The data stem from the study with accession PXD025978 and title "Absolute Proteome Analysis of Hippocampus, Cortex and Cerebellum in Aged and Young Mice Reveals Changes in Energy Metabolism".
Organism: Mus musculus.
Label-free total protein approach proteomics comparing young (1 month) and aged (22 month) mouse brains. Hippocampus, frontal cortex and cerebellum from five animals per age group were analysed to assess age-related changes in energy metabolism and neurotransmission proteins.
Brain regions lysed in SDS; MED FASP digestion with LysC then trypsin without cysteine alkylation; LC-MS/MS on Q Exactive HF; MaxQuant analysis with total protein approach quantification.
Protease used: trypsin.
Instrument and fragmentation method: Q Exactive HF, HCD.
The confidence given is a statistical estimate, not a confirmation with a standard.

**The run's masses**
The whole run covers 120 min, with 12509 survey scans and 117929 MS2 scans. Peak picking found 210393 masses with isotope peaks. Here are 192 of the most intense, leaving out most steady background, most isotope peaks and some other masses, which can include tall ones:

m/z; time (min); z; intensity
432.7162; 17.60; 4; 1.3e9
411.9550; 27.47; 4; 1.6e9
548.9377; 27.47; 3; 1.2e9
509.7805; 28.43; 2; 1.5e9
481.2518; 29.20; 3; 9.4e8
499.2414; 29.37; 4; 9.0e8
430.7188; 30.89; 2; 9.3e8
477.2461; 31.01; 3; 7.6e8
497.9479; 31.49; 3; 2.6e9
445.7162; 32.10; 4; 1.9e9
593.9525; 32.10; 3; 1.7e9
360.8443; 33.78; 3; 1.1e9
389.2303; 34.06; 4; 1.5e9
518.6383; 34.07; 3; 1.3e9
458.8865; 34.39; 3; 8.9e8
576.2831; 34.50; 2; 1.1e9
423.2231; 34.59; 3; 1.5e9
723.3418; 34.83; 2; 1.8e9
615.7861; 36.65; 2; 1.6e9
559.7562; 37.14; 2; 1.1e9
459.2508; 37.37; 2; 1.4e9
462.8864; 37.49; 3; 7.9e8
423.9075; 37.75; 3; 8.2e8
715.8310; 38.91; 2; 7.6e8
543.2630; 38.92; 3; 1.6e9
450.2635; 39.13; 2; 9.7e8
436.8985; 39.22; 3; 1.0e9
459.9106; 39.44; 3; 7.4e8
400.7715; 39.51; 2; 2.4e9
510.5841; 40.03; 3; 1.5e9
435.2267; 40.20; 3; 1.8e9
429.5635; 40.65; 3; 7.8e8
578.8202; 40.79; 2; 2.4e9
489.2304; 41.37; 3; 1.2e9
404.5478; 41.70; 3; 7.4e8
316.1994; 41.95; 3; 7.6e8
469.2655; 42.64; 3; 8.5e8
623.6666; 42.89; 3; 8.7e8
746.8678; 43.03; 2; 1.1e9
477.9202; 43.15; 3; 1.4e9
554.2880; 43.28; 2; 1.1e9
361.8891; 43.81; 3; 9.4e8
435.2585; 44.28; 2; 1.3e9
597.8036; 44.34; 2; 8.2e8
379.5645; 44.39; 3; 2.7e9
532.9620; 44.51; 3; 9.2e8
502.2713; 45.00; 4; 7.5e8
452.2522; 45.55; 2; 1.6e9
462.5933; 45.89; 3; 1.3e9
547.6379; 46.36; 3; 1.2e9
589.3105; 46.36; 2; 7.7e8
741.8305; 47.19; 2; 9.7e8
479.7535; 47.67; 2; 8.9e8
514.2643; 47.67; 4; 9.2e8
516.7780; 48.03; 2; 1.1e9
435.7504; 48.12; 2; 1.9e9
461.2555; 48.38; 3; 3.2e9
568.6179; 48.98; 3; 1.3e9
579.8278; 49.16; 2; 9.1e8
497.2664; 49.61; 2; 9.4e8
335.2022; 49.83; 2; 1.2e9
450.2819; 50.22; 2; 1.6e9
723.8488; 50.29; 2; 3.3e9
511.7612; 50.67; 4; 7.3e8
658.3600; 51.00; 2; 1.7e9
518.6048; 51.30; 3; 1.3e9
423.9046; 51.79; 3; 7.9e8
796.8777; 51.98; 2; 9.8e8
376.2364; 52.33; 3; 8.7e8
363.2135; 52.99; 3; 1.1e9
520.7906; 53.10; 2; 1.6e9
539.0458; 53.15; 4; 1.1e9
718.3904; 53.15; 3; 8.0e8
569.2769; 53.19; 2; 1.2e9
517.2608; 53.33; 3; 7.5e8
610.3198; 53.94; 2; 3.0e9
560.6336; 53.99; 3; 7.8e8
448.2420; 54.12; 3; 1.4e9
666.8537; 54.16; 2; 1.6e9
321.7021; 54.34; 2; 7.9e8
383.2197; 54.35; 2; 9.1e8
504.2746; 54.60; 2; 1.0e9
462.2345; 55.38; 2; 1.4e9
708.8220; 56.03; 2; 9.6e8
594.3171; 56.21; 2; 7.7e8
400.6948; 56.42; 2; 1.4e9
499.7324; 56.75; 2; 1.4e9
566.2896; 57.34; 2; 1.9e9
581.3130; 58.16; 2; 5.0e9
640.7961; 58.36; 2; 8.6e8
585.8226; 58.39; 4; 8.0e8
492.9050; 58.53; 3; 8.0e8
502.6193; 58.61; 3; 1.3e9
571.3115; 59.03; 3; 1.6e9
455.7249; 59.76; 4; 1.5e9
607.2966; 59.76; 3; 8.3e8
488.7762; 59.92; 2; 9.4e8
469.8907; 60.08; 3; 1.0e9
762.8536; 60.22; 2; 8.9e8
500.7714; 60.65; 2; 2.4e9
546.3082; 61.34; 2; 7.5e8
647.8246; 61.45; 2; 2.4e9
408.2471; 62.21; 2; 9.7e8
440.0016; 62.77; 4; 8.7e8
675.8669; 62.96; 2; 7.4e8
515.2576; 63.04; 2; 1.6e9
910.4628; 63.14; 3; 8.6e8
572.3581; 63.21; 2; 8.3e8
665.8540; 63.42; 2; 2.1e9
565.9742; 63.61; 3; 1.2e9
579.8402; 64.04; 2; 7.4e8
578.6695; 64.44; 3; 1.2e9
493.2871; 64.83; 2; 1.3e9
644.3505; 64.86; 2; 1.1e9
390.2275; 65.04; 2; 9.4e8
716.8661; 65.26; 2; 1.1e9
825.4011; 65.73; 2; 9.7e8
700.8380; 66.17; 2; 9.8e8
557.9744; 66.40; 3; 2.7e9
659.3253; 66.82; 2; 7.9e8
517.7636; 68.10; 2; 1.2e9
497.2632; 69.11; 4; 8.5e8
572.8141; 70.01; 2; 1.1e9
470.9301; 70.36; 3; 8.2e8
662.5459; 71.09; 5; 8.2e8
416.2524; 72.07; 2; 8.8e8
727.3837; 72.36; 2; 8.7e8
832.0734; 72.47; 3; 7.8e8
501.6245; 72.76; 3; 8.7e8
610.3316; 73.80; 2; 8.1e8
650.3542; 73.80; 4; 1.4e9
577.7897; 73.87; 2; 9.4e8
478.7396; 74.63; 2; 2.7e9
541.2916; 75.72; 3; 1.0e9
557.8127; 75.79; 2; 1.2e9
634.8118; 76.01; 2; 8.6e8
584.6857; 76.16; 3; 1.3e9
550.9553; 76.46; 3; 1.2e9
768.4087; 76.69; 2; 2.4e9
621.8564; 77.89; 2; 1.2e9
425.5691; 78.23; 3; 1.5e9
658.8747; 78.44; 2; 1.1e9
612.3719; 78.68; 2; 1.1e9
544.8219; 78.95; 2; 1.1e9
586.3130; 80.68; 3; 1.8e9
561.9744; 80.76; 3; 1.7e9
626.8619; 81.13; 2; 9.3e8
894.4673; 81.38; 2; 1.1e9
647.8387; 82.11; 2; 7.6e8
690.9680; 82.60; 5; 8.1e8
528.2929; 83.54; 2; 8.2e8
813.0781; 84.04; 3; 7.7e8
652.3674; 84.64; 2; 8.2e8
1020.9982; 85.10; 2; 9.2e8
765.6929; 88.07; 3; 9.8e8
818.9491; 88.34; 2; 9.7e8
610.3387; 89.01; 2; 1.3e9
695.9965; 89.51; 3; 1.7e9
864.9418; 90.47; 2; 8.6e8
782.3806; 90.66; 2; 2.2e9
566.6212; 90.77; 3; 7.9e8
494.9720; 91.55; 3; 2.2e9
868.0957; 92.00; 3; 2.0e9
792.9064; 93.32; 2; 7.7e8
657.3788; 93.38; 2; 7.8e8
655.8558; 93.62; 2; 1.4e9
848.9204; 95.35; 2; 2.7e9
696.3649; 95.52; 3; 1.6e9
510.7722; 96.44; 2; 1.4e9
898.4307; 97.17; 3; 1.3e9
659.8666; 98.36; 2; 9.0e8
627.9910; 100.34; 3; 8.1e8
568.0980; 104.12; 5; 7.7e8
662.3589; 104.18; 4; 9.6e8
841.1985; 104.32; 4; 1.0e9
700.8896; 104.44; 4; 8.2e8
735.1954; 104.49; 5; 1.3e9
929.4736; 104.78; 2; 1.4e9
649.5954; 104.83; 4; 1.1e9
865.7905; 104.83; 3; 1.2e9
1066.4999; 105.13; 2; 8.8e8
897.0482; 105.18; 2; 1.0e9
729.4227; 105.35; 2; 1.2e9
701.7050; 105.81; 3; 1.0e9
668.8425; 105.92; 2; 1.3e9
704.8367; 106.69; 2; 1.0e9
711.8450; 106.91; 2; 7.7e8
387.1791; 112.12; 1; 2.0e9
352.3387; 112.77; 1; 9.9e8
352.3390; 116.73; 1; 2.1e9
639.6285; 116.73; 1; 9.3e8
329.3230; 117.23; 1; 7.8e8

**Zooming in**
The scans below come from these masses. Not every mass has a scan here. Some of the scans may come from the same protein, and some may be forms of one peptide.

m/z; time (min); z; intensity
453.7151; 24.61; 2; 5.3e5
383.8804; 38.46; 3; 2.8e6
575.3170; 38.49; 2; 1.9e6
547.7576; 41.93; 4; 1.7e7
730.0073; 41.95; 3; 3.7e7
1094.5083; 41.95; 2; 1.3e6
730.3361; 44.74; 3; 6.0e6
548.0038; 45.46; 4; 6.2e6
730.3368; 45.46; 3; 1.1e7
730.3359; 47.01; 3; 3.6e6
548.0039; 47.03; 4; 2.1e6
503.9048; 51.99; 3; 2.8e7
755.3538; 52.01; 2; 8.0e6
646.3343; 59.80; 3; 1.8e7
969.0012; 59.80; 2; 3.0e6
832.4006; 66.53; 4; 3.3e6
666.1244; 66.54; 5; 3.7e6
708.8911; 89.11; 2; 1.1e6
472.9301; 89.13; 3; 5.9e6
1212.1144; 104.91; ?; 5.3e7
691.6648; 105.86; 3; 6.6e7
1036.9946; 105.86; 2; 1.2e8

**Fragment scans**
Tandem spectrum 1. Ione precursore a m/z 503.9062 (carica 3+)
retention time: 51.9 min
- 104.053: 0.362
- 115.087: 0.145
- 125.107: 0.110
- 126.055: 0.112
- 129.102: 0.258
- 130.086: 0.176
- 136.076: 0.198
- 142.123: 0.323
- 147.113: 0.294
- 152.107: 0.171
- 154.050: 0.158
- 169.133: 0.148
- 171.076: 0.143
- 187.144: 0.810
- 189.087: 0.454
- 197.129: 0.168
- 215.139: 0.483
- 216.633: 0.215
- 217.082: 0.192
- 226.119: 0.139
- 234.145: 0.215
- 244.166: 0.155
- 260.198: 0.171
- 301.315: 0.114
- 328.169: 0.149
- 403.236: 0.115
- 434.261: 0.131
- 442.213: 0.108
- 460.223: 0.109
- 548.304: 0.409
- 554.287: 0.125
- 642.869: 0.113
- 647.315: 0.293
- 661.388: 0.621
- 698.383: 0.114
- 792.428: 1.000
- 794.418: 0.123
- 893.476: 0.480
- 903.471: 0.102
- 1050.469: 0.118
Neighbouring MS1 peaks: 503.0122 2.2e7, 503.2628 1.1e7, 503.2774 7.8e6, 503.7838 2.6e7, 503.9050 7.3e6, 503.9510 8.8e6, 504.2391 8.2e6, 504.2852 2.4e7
What each peak is:
  147.113 y1 +K
  244.166 y2 +P
  554.287 y9++
  647.315 y11++ +GE
  217.082 b2 +SE
  129.102 y1-H2O
  130.086 y1-NH3
  189.087 a2
  104.053 Imm-M
Proposed sequence: SEGEMDFLRSNPK
Conf.: fairly confident, 90%

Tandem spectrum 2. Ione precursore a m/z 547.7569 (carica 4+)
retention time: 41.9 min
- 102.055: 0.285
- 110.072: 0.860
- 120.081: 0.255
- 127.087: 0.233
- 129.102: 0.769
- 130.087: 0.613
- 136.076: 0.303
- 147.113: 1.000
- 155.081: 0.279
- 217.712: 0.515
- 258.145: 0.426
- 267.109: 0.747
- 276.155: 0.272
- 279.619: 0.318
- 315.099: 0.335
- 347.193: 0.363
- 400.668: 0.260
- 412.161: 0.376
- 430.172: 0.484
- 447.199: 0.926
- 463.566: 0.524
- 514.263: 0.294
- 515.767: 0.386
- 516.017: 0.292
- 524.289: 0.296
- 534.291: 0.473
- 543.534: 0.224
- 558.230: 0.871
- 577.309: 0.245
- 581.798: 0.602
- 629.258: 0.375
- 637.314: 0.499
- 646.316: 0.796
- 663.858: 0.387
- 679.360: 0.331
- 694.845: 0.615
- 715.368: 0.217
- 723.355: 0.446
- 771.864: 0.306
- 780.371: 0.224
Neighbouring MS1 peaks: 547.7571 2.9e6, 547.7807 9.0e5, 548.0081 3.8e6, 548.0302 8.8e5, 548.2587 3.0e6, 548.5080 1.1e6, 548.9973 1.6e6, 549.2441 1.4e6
What each peak is:
  147.113 y1 +K
  276.155 y2 +E
  347.193 y3 +A
  524.289 y9++
  581.798 y10++ +D
  646.316 y11++ +E
  694.845 y12++ +P
  463.566 y12+++
  723.355 y13++ +G
  780.371 y14++ +N
  267.109 b2 +HE
  430.172 b3 +Y
  558.230 b4 +Q
  279.619 b4++
  400.668 b7++ +ANG
  129.102 y1-H2O
  130.087 y1-NH3
  258.145 y2-H2O
  515.767 y9-NH3++
  637.314 y11-H2O++
  771.864 y14-NH3++
  412.161 b3-H2O
  127.087 int. GP-CO
  155.081 int. GP
  102.055 Imm-E
  110.072 Imm-H
  136.076 Imm-Y
Proposed sequence: HEYQANGPEDLNRTCIAEK
Conf.: confident, 99%

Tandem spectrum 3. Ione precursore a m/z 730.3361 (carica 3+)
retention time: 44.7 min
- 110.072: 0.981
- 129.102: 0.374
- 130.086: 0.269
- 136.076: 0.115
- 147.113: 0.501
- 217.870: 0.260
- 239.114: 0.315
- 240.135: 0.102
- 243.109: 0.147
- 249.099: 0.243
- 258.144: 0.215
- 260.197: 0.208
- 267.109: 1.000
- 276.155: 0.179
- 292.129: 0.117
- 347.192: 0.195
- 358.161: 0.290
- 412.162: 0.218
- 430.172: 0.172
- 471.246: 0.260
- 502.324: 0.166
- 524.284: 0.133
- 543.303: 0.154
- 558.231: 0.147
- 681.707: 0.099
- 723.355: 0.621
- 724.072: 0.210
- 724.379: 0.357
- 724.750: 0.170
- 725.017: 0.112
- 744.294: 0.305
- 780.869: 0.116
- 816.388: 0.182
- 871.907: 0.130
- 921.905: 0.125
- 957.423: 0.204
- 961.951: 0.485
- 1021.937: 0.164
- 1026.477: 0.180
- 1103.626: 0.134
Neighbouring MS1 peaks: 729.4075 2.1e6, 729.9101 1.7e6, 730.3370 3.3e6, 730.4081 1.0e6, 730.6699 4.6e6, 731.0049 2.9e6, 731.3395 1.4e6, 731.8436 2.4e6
Relative to scan 2, this peptide measures about 0.99 Da heavier. The peaks in common include scan 2's b2, b3, b4, y1, y2, y3, y9++ and y13++. Moved by the same mass, divided by the ion's charge: that scan's y14++ to 780.869.
What each peak is:
  147.113 y1 +K
  276.155 y2 +E
  347.192 y3 +A
  524.284 y9++
  723.355 y13++
  780.869 y14++ +N(deam)
  816.388 y15++ +A
  961.951 y17++ +YQ
  1026.477 y18++ +E
  267.109 b2 +HE
  430.172 b3 +Y
  558.231 b4 +Q
  744.294 b6 +AN(deam)
  921.905 b16++
  957.423 b17++ +A
  129.102 y1-H2O
  130.086 y1-NH3
  258.144 y2-H2O
  871.907 y16-NH3++
  249.099 b2-H2O
  412.162 b3-H2O
  239.114 a2
  292.129 int. YQ
  358.161 int. EDL
  110.072 Imm-H
  136.076 Imm-Y
Proposed sequence: HEYQAN(deam)GPEDLNRTCIAEK
Conf.: confident, 99%

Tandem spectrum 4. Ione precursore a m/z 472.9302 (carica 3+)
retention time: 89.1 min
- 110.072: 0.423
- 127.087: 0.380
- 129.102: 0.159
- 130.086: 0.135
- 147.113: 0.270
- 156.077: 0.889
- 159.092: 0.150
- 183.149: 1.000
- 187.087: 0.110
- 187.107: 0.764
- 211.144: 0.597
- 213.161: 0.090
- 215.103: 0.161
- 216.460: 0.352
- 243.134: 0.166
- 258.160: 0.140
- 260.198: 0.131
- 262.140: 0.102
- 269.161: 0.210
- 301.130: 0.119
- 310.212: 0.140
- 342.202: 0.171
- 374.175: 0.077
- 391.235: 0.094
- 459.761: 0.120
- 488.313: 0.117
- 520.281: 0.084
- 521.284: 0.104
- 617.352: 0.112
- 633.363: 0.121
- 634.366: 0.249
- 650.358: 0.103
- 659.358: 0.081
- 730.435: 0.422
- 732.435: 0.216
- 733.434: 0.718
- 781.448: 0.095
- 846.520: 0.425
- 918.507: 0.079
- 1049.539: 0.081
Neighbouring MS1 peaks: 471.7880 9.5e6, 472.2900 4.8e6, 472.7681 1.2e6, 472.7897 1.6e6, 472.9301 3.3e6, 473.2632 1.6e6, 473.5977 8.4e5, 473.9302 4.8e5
What each peak is:
  156.077 y1 +H
  269.161 y2 +L
  781.448 y7
  391.235 y7++
  918.507 y8 +H
  459.761 y8++
  659.358 y11++ +WNV
  1049.539 b9
  650.358 y11-H2O++
  258.160 a2
  110.072 Imm-H
  159.092 Imm-W
Proposed sequence: VWNVHSVLNVLH
Conf.: confident, 99%

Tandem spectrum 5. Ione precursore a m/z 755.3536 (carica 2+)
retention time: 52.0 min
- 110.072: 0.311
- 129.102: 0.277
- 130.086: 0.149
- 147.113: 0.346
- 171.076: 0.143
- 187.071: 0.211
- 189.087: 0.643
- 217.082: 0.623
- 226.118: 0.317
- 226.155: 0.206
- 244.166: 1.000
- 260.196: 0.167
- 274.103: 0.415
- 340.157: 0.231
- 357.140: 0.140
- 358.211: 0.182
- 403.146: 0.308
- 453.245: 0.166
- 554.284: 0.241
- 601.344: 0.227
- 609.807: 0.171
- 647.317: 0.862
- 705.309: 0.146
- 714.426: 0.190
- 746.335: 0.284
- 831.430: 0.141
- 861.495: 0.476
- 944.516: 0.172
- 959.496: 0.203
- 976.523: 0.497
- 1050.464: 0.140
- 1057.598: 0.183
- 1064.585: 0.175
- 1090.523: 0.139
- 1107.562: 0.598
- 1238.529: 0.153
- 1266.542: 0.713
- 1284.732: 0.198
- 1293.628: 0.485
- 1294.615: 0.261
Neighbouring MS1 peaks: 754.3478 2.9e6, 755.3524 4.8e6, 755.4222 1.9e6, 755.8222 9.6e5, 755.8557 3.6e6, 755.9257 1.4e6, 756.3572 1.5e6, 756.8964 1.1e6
Same neutral mass as scan 1, at another charge and at about the same time. Shared peaks include scan 1's b2, y1, y2, y9++ and y11++.
What each peak is:
  147.113 y1 +K
  244.166 y2 +P
  358.211 y3 +N
  601.344 y5 +RS
  714.426 y6 +L
  861.495 y7 +F
  976.523 y8 +D
  1107.562 y9 +M
  554.284 y9++
  1293.628 y11 +GE
  647.317 y11++
  217.082 b2 +SE
  274.103 b3 +G
  403.146 b4 +E
  1266.542 b11
  129.102 y1-H2O
  130.086 y1-NH3
  226.155 y2-H2O
  959.496 y8-NH3
  609.807 y10-H2O++
  189.087 a2
  187.071 int. EG
Proposed sequence: SEGEMDFLRSNPK
Conf.: confident, 99%

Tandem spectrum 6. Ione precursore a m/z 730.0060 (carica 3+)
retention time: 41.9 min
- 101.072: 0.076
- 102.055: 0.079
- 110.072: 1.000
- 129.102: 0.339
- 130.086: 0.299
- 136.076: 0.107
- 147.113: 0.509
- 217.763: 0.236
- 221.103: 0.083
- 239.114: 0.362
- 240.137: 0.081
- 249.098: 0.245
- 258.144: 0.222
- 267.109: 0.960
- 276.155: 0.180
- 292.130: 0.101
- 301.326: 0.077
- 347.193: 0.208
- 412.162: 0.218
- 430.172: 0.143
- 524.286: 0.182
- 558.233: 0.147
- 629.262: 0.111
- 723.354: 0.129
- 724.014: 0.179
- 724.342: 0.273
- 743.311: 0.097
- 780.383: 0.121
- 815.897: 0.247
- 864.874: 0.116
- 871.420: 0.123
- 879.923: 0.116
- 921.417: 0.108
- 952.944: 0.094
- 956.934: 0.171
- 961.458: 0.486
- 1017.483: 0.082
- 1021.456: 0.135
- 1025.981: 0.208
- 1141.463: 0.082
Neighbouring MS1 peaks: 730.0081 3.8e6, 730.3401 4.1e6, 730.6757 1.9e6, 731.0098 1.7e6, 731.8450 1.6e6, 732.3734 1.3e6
The same neutral mass as scan 2, in a different charge state and at about the same time. Recurring here: scan 2's b3, b4, y1, y2, y3, y9++, y13++ and y14++.
What each peak is:
  147.113 y1 +K
  276.155 y2 +E
  347.193 y3 +A
  524.286 y9++
  723.354 y13++
  780.383 y14++ +N
  815.897 y15++ +A
  879.923 y16++ +Q
  961.458 y17++ +Y
  1025.981 y18++ +E
  267.109 b2 +HE
  430.172 b3 +Y
  558.233 b4 +Q
  629.262 b5 +A
  743.311 b6 +N
  1141.463 b10
  864.874 b15++
  921.417 b16++ +I
  956.934 b17++ +A
  1021.456 b18++ +E
  129.102 y1-H2O
  130.086 y1-NH3
  258.144 y2-H2O
  871.420 y16-NH3++
  952.944 y17-NH3++
  249.098 b2-H2O
  412.162 b3-H2O
  239.114 a2
  292.130 int. YQ
  101.072 Imm-Q
  102.055 Imm-E
  110.072 Imm-H
  136.076 Imm-Y
Proposed sequence: HEYQANGPEDLNRTCIAEK
Conf.: confident, 99%

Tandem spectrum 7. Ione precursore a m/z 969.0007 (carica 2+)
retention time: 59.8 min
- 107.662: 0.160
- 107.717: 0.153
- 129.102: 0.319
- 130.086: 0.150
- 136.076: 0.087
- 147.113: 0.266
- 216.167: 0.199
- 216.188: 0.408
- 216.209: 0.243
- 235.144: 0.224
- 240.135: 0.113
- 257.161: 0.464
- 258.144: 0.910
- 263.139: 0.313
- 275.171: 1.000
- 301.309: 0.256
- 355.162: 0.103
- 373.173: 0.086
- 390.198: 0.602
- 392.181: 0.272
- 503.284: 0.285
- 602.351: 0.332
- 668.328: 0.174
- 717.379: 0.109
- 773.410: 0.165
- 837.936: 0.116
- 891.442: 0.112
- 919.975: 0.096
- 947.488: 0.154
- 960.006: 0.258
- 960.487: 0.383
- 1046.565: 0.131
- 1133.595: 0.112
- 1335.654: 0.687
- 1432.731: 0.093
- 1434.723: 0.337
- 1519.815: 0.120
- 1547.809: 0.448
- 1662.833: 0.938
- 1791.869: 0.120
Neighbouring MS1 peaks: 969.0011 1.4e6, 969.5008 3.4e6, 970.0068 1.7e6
What each peak is:
  147.113 y1 +K
  275.171 y2 +Q
  390.198 y3 +D
  503.284 y4 +I
  602.351 y5 +V
  717.379 y6 +D
  891.442 y8 +SS
  1432.731 y13
  773.410 y14++ +L
  837.936 y15++ +E
  263.139 b2 +VY
  392.181 b3 +E
  947.488 b8
  1046.565 b9 +V
  1133.595 b10 +S
  1335.654 b12 +SD
  668.328 b12++
  1434.723 b13 +V
  1547.809 b14 +I
  1662.833 b15 +D
  129.102 y1-H2O
  130.086 y1-NH3
  257.161 y2-H2O
  258.144 y2-NH3
  373.173 y3-NH3
  235.144 a2
  1519.815 a14
  960.006 p-H2O++
  960.487 p-NH3++
  136.076 Imm-Y
Proposed sequence: VYELQASRVSSDVIDQK
Conf.: confident, 99%

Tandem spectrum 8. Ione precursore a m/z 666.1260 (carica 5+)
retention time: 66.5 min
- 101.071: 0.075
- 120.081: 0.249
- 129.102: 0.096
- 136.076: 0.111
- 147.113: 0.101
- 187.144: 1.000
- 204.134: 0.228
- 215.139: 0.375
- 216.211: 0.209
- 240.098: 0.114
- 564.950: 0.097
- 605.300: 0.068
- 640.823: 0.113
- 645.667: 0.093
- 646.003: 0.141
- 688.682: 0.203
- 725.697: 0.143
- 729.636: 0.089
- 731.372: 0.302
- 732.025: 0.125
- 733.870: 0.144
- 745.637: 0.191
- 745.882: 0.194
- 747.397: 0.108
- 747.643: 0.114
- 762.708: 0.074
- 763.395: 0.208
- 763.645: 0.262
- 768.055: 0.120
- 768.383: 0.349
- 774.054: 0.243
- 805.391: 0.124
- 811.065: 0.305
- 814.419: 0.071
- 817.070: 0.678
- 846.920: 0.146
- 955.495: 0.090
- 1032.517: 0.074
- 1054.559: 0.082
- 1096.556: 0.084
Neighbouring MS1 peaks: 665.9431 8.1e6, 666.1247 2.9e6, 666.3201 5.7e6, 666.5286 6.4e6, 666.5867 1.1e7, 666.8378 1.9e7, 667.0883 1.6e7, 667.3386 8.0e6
What each peak is:
  147.113 y1 +K
  605.300 y10++
  640.823 y11++ +A
  733.870 y13++ +SV
  846.920 y15++ +PE
  564.950 y15+++
  955.495 b8
  1054.559 b9 +V
  129.102 y1-H2O
  101.071 Imm-Q
  136.076 Imm-Y
Proposed sequence: SNINRQLEVYTSGGDPESVAGEYGRHSLYK
Conf.: tentative, 60%
Next best: none of these [tentative, 40%]

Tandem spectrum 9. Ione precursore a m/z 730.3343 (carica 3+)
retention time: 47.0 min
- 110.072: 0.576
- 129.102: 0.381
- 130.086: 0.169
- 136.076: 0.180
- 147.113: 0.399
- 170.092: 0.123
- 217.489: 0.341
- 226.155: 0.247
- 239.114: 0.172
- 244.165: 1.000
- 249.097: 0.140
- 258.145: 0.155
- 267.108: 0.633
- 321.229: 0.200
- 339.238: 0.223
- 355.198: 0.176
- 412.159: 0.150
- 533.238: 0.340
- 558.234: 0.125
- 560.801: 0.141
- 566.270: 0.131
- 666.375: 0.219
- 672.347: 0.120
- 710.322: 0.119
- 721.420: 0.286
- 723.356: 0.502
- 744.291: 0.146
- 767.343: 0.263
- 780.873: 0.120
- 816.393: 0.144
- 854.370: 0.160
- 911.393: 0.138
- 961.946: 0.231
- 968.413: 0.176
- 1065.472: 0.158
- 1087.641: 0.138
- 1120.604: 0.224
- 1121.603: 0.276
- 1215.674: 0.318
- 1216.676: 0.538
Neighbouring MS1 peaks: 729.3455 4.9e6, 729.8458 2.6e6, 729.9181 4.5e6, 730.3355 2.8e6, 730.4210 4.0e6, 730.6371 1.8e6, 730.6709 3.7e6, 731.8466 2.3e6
Same precursor as scan 3, but 2 min later. Shared peaks include that scan's b2, b4, b6, y1, y13++, y14++, y15++ and y17++.
What each peak is:
  147.113 y1 +K
  723.356 y13++
  780.873 y14++ +N(deam)
  816.393 y15++ +A
  961.946 y17++ +YQ
  267.108 b2 +HE
  558.234 b4 +YQ
  744.291 b6 +AN(deam)
  129.102 y1-H2O
  130.086 y1-NH3
  258.145 y2-H2O
  249.097 b2-H2O
  412.159 b3-H2O
  239.114 a2
  110.072 Imm-H
  136.076 Imm-Y
Proposed sequence: HEYQAN(deam)GPEDLNRTCIAEK
Conf.: fairly confident, 90%

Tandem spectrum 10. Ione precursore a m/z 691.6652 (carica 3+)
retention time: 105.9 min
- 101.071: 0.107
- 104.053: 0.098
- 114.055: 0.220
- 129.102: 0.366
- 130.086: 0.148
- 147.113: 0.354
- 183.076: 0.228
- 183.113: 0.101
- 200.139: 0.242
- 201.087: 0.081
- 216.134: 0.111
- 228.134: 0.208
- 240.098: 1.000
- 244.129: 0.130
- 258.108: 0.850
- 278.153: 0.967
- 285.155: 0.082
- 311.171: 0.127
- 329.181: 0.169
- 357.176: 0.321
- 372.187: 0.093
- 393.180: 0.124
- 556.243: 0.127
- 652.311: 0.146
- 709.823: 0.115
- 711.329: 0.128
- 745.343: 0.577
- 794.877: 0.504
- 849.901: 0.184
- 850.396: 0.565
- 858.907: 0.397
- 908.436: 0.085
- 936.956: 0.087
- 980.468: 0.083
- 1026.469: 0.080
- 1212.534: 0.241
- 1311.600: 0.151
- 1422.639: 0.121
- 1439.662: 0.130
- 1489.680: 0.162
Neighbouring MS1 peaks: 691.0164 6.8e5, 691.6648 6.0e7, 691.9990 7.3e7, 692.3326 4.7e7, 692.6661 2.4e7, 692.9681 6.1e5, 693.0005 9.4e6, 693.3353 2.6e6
What each peak is:
  147.113 y1 +K
  278.153 y2 +M
  393.180 y3 +D
  556.243 y4 +Y
  652.311 y10++
  709.823 y11++ +D
  1489.680 y12 +A
  745.343 y12++
  794.877 y13++ +V
  858.907 y14++ +Q
  908.436 y15++ +V
  936.956 y16++ +G
  980.468 y17++ +S
  114.055 b1 +(ac)-A
  201.087 b2 +S
  258.108 b3 +G
  357.176 b4 +V
  129.102 y1-H2O
  130.086 y1-NH3
  849.901 y14-H2O++
  850.396 y14-NH3++
  183.076 b2-H2O
  240.098 b3-H2O
  329.181 a4
  200.139 int. VQ-CO
  228.134 int. VQ
  244.129 int. SGV
  285.155 int. GVQ
  372.187 int. SGVQ
  101.071 Imm-Q
  104.053 Imm-M
Proposed sequence: (ac)-ASGVQVADEVCRIFYDMK
Conf.: confident, 99%

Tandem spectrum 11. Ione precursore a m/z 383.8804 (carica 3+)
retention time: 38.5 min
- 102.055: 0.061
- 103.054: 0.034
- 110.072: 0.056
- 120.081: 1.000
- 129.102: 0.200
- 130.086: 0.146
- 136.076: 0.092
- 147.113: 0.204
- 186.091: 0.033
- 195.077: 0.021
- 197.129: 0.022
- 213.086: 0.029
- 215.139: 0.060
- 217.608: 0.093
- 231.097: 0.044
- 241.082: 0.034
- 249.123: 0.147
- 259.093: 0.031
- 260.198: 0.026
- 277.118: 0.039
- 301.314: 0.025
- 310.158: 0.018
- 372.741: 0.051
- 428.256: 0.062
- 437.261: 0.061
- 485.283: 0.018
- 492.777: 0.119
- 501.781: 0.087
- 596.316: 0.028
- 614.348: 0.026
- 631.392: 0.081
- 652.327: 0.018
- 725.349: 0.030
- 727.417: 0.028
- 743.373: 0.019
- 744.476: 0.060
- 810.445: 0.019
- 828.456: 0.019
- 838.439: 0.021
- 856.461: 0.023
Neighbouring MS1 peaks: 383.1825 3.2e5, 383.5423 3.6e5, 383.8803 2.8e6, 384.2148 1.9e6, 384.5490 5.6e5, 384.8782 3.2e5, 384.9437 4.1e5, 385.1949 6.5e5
What each peak is:
  147.113 y1 +K
  260.198 y2 +L
  631.392 y5 +NRT
  744.476 y6 +L
  372.741 y6++
  437.261 y7++ +E
  501.781 y8++ +E
  277.118 b2 +FE
  129.102 y1-H2O
  130.086 y1-NH3
  428.256 y7-H2O++
  492.777 y8-H2O++
  249.123 a2
  197.129 int. TL-H2O
  215.139 int. TL
  231.097 int. EE-CO
  241.082 int. EE-H2O
  259.093 int. EE
  485.283 int. LNRT
  102.055 Imm-E
  120.081 Imm-F
Proposed sequence: FEELNRTLK
Conf.: confident, 99%

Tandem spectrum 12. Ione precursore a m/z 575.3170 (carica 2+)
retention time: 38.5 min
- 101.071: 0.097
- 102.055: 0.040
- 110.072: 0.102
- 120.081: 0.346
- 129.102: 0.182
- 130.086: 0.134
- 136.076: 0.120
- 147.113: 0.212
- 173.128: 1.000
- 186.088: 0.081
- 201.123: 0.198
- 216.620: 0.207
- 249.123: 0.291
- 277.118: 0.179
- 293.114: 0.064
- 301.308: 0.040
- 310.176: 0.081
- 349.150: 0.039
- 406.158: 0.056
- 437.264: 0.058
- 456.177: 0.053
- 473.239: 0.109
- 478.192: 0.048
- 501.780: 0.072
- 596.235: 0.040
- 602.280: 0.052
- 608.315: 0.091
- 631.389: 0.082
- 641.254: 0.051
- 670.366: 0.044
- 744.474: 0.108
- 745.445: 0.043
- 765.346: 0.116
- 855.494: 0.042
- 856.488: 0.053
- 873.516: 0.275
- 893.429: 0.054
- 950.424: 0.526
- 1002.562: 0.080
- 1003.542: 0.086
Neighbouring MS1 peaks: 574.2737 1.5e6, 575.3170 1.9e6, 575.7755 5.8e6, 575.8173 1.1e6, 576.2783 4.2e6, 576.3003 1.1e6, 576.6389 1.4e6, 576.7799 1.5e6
Same neutral mass as scan 11, at another charge and at about the same time. Shared peaks include that scan's b2, y1, y5, y6, y7++ and y8++.
What each peak is:
  147.113 y1 +K
  631.389 y5
  744.474 y6 +L
  873.516 y7 +E
  437.264 y7++
  1002.562 y8 +E
  501.780 y8++
  277.118 b2 +FE
  406.158 b3 +E
  129.102 y1-H2O
  130.086 y1-NH3
  856.488 y7-NH3
  249.123 a2
  102.055 Imm-E
  120.081 Imm-F
Proposed sequence: FEELNRTLK
Conf.: confident, 99%

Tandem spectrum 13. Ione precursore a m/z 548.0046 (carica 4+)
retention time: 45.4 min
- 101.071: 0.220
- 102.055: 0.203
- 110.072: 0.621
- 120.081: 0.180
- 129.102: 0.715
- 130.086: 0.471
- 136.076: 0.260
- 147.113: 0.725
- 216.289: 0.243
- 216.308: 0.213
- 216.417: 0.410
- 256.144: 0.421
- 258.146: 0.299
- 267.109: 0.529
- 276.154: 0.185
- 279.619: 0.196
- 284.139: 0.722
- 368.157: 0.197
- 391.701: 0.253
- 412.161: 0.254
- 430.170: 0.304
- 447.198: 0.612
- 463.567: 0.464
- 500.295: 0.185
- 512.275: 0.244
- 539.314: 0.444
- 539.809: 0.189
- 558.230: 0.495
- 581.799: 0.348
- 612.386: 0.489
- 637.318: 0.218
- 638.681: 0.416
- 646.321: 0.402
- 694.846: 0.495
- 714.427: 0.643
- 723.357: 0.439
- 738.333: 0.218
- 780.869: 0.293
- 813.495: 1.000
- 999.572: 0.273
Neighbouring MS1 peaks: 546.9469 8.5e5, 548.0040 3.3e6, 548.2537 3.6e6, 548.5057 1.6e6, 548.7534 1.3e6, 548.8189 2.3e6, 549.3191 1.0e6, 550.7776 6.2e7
Same neutral mass as scan 3, at another charge. Shared peaks include that scan's b2, b3, b4, y1, y2, y13++ and y14++.
What each peak is:
  147.113 y1 +K
  276.154 y2 +E
  581.799 y10++
  646.321 y11++ +E
  694.846 y12++ +P
  463.567 y12+++
  723.357 y13++ +G
  780.869 y14++ +N(deam)
  267.109 b2 +HE
  430.170 b3 +Y
  558.230 b4 +Q
  279.619 b4++
  129.102 y1-H2O
  130.086 y1-NH3
  258.146 y2-H2O
  637.318 y11-H2O++
  412.161 b3-H2O
  101.071 Imm-Q
  102.055 Imm-E
  110.072 Imm-H
  136.076 Imm-Y
Proposed sequence: HEYQAN(deam)GPEDLNRTCIAEK
Conf.: confident, 98%

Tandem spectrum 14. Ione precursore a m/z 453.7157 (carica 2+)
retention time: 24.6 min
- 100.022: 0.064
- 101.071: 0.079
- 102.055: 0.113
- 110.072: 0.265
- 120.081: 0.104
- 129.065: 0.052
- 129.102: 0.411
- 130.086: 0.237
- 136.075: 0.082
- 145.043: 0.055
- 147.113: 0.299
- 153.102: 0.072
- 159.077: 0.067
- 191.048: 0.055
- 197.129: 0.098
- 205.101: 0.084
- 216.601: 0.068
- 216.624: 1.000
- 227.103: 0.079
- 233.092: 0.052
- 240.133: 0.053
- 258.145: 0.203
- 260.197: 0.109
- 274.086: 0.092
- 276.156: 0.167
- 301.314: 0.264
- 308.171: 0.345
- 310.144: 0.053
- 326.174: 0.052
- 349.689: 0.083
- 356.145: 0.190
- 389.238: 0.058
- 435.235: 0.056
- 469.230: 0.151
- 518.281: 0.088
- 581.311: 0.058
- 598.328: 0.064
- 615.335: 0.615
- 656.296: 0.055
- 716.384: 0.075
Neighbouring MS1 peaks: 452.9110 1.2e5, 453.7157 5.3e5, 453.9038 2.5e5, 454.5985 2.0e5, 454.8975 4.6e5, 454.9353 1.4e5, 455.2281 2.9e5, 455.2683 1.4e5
What each peak is:
  147.113 y1 +K
  260.197 y2 +I
  389.238 y3 +E
  518.281 y4 +E
  615.335 y5 +P
  308.171 y5++
  716.384 y6 +T
  191.048 b2 +CS
  129.102 y1-H2O
  130.086 y1-NH3
  349.689 y6-H2O++
  274.086 b3-H2O
  356.145 int. PEE
  469.230 int. PEEI
  102.055 Imm-E
Proposed sequence: CSTPEEIK
Conf.: confident, 99%

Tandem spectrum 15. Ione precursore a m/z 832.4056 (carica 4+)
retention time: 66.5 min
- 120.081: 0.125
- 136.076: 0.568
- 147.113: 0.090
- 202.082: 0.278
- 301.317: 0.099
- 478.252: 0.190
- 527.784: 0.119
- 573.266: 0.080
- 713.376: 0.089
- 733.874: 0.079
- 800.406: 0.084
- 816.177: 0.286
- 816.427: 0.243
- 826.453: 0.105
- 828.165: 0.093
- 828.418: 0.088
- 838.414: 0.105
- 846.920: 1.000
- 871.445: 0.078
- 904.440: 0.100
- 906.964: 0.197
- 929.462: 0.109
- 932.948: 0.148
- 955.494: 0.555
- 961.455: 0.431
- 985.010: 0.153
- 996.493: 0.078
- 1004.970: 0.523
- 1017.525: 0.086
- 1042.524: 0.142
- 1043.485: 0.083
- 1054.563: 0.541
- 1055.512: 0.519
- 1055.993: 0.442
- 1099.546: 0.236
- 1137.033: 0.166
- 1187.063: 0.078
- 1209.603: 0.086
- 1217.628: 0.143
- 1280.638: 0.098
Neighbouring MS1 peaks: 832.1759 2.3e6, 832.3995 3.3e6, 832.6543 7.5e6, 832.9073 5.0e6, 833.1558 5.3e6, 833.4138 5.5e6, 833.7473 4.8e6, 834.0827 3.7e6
What each peak is:
  147.113 y1 +K
  1209.603 y10
  1280.638 y11 +A
  733.874 y13++ +SV
  846.920 y15++ +PE
  904.440 y16++ +D
  932.948 y17++ +G
  961.455 y18++ +G
  1004.970 y19++ +S
  1137.033 y21++ +YT
  1042.524 y28+++
  202.082 b2 +SN
  713.376 b6
  826.453 b7 +L
  955.494 b8 +E
  478.252 b8++
  1054.563 b9 +V
  527.784 b9++
  1217.628 b10 +Y
  838.414 y15-NH3++
  136.076 Imm-Y
Proposed sequence: SNINRQLEVYTSGGDPESVAGEYGRHSLYK
Conf.: confident, 99%

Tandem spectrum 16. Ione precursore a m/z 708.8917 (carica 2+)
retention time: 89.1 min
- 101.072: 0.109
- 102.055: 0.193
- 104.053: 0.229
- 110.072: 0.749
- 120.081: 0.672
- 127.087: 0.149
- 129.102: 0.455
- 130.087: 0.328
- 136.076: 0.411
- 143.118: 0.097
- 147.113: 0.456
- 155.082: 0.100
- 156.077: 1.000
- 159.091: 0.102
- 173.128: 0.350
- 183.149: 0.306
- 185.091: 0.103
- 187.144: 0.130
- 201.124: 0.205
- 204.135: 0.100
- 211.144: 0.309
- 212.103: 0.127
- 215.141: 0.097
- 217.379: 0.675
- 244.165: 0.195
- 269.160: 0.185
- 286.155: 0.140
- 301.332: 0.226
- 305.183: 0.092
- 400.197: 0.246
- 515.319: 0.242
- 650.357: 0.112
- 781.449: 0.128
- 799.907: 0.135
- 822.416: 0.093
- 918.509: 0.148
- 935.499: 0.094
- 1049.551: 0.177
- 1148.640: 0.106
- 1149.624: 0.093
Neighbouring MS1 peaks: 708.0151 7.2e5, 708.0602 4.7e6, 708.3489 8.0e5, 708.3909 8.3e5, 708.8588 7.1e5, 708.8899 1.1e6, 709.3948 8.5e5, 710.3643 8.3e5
Same neutral mass as scan 4, at another charge and at about the same time. Recurring here: scan 4's b9, y1, y2, y7 and y8.
What each peak is:
  156.077 y1 +H
  269.160 y2 +L
  781.449 y7
  918.509 y8 +H
  286.155 b2 +VW
  400.197 b3 +N
  822.416 b7
  935.499 b8 +L
  1049.551 b9 +N
  1148.640 b10 +V
  650.357 y11-H2O++
  110.072 Imm-H
  159.091 Imm-W
Proposed sequence: VWNVHSVLNVLH
Conf.: confident, 99%

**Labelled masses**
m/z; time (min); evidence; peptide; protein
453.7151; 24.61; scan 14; CSTPEEIK; Dstn
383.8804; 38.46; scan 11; FEELNRTLK; Eif3l
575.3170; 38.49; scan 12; FEELNRTLK; Eif3l
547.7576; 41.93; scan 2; HEYQANGPEDLNRTCIAEK; Dstn
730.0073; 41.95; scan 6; HEYQANGPEDLNRTCIAEK; Dstn
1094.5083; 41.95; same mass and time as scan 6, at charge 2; HEYQANGPEDLNRTCIAEK; Dstn
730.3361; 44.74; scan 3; HEYQAN(deam)GPEDLNRTCIAEK; Dstn
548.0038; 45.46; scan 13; HEYQAN(deam)GPEDLNRTCIAEK; Dstn
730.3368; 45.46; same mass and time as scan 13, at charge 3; HEYQAN(deam)GPEDLNRTCIAEK; Dstn
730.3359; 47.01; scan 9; HEYQAN(deam)GPEDLNRTCIAEK; Dstn
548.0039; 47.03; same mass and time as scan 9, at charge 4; HEYQAN(deam)GPEDLNRTCIAEK; Dstn
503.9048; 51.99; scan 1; SEGEMDFLRSNPK; Eif3l
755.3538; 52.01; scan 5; SEGEMDFLRSNPK; Eif3l
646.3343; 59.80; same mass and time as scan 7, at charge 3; VYELQASRVSSDVIDQK; Eif3l
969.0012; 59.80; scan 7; VYELQASRVSSDVIDQK; Eif3l
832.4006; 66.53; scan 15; SNINRQLEVYTSGGDPESVAGEYGRHSLYK; Eif3l
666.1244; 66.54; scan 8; SNINRQLEVYTSGGDPESVAGEYGRHSLYK (uncertain); Eif3l, if the peptide is right
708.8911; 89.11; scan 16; VWNVHSVLNVLH; Eif3l
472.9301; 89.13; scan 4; VWNVHSVLNVLH; Eif3l
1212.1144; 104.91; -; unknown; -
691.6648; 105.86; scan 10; (ac)-ASGVQVADEVCRIFYDMK; Dstn
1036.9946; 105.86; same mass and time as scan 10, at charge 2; (ac)-ASGVQVADEVCRIFYDMK; Dstn

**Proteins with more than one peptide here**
- Scans 1, 4, 5, 7, 11, 12, 15 and 16: 5 peptides of Eukaryotic translation initiation factor 3 subunit L (Eif3l, Q8QZY1). These scans cover residues 71-87, 208-232, 238-267 and 550-558 of its 564 residues. Scan 8 may belong here too.
- Scans 2, 3, 6, 9, 10, 13 and 14: 3 peptides of Destrin (Dstn, Q9R0P5). These scans cover residues 2-19, 23-30 and 133-151 of its 165 residues.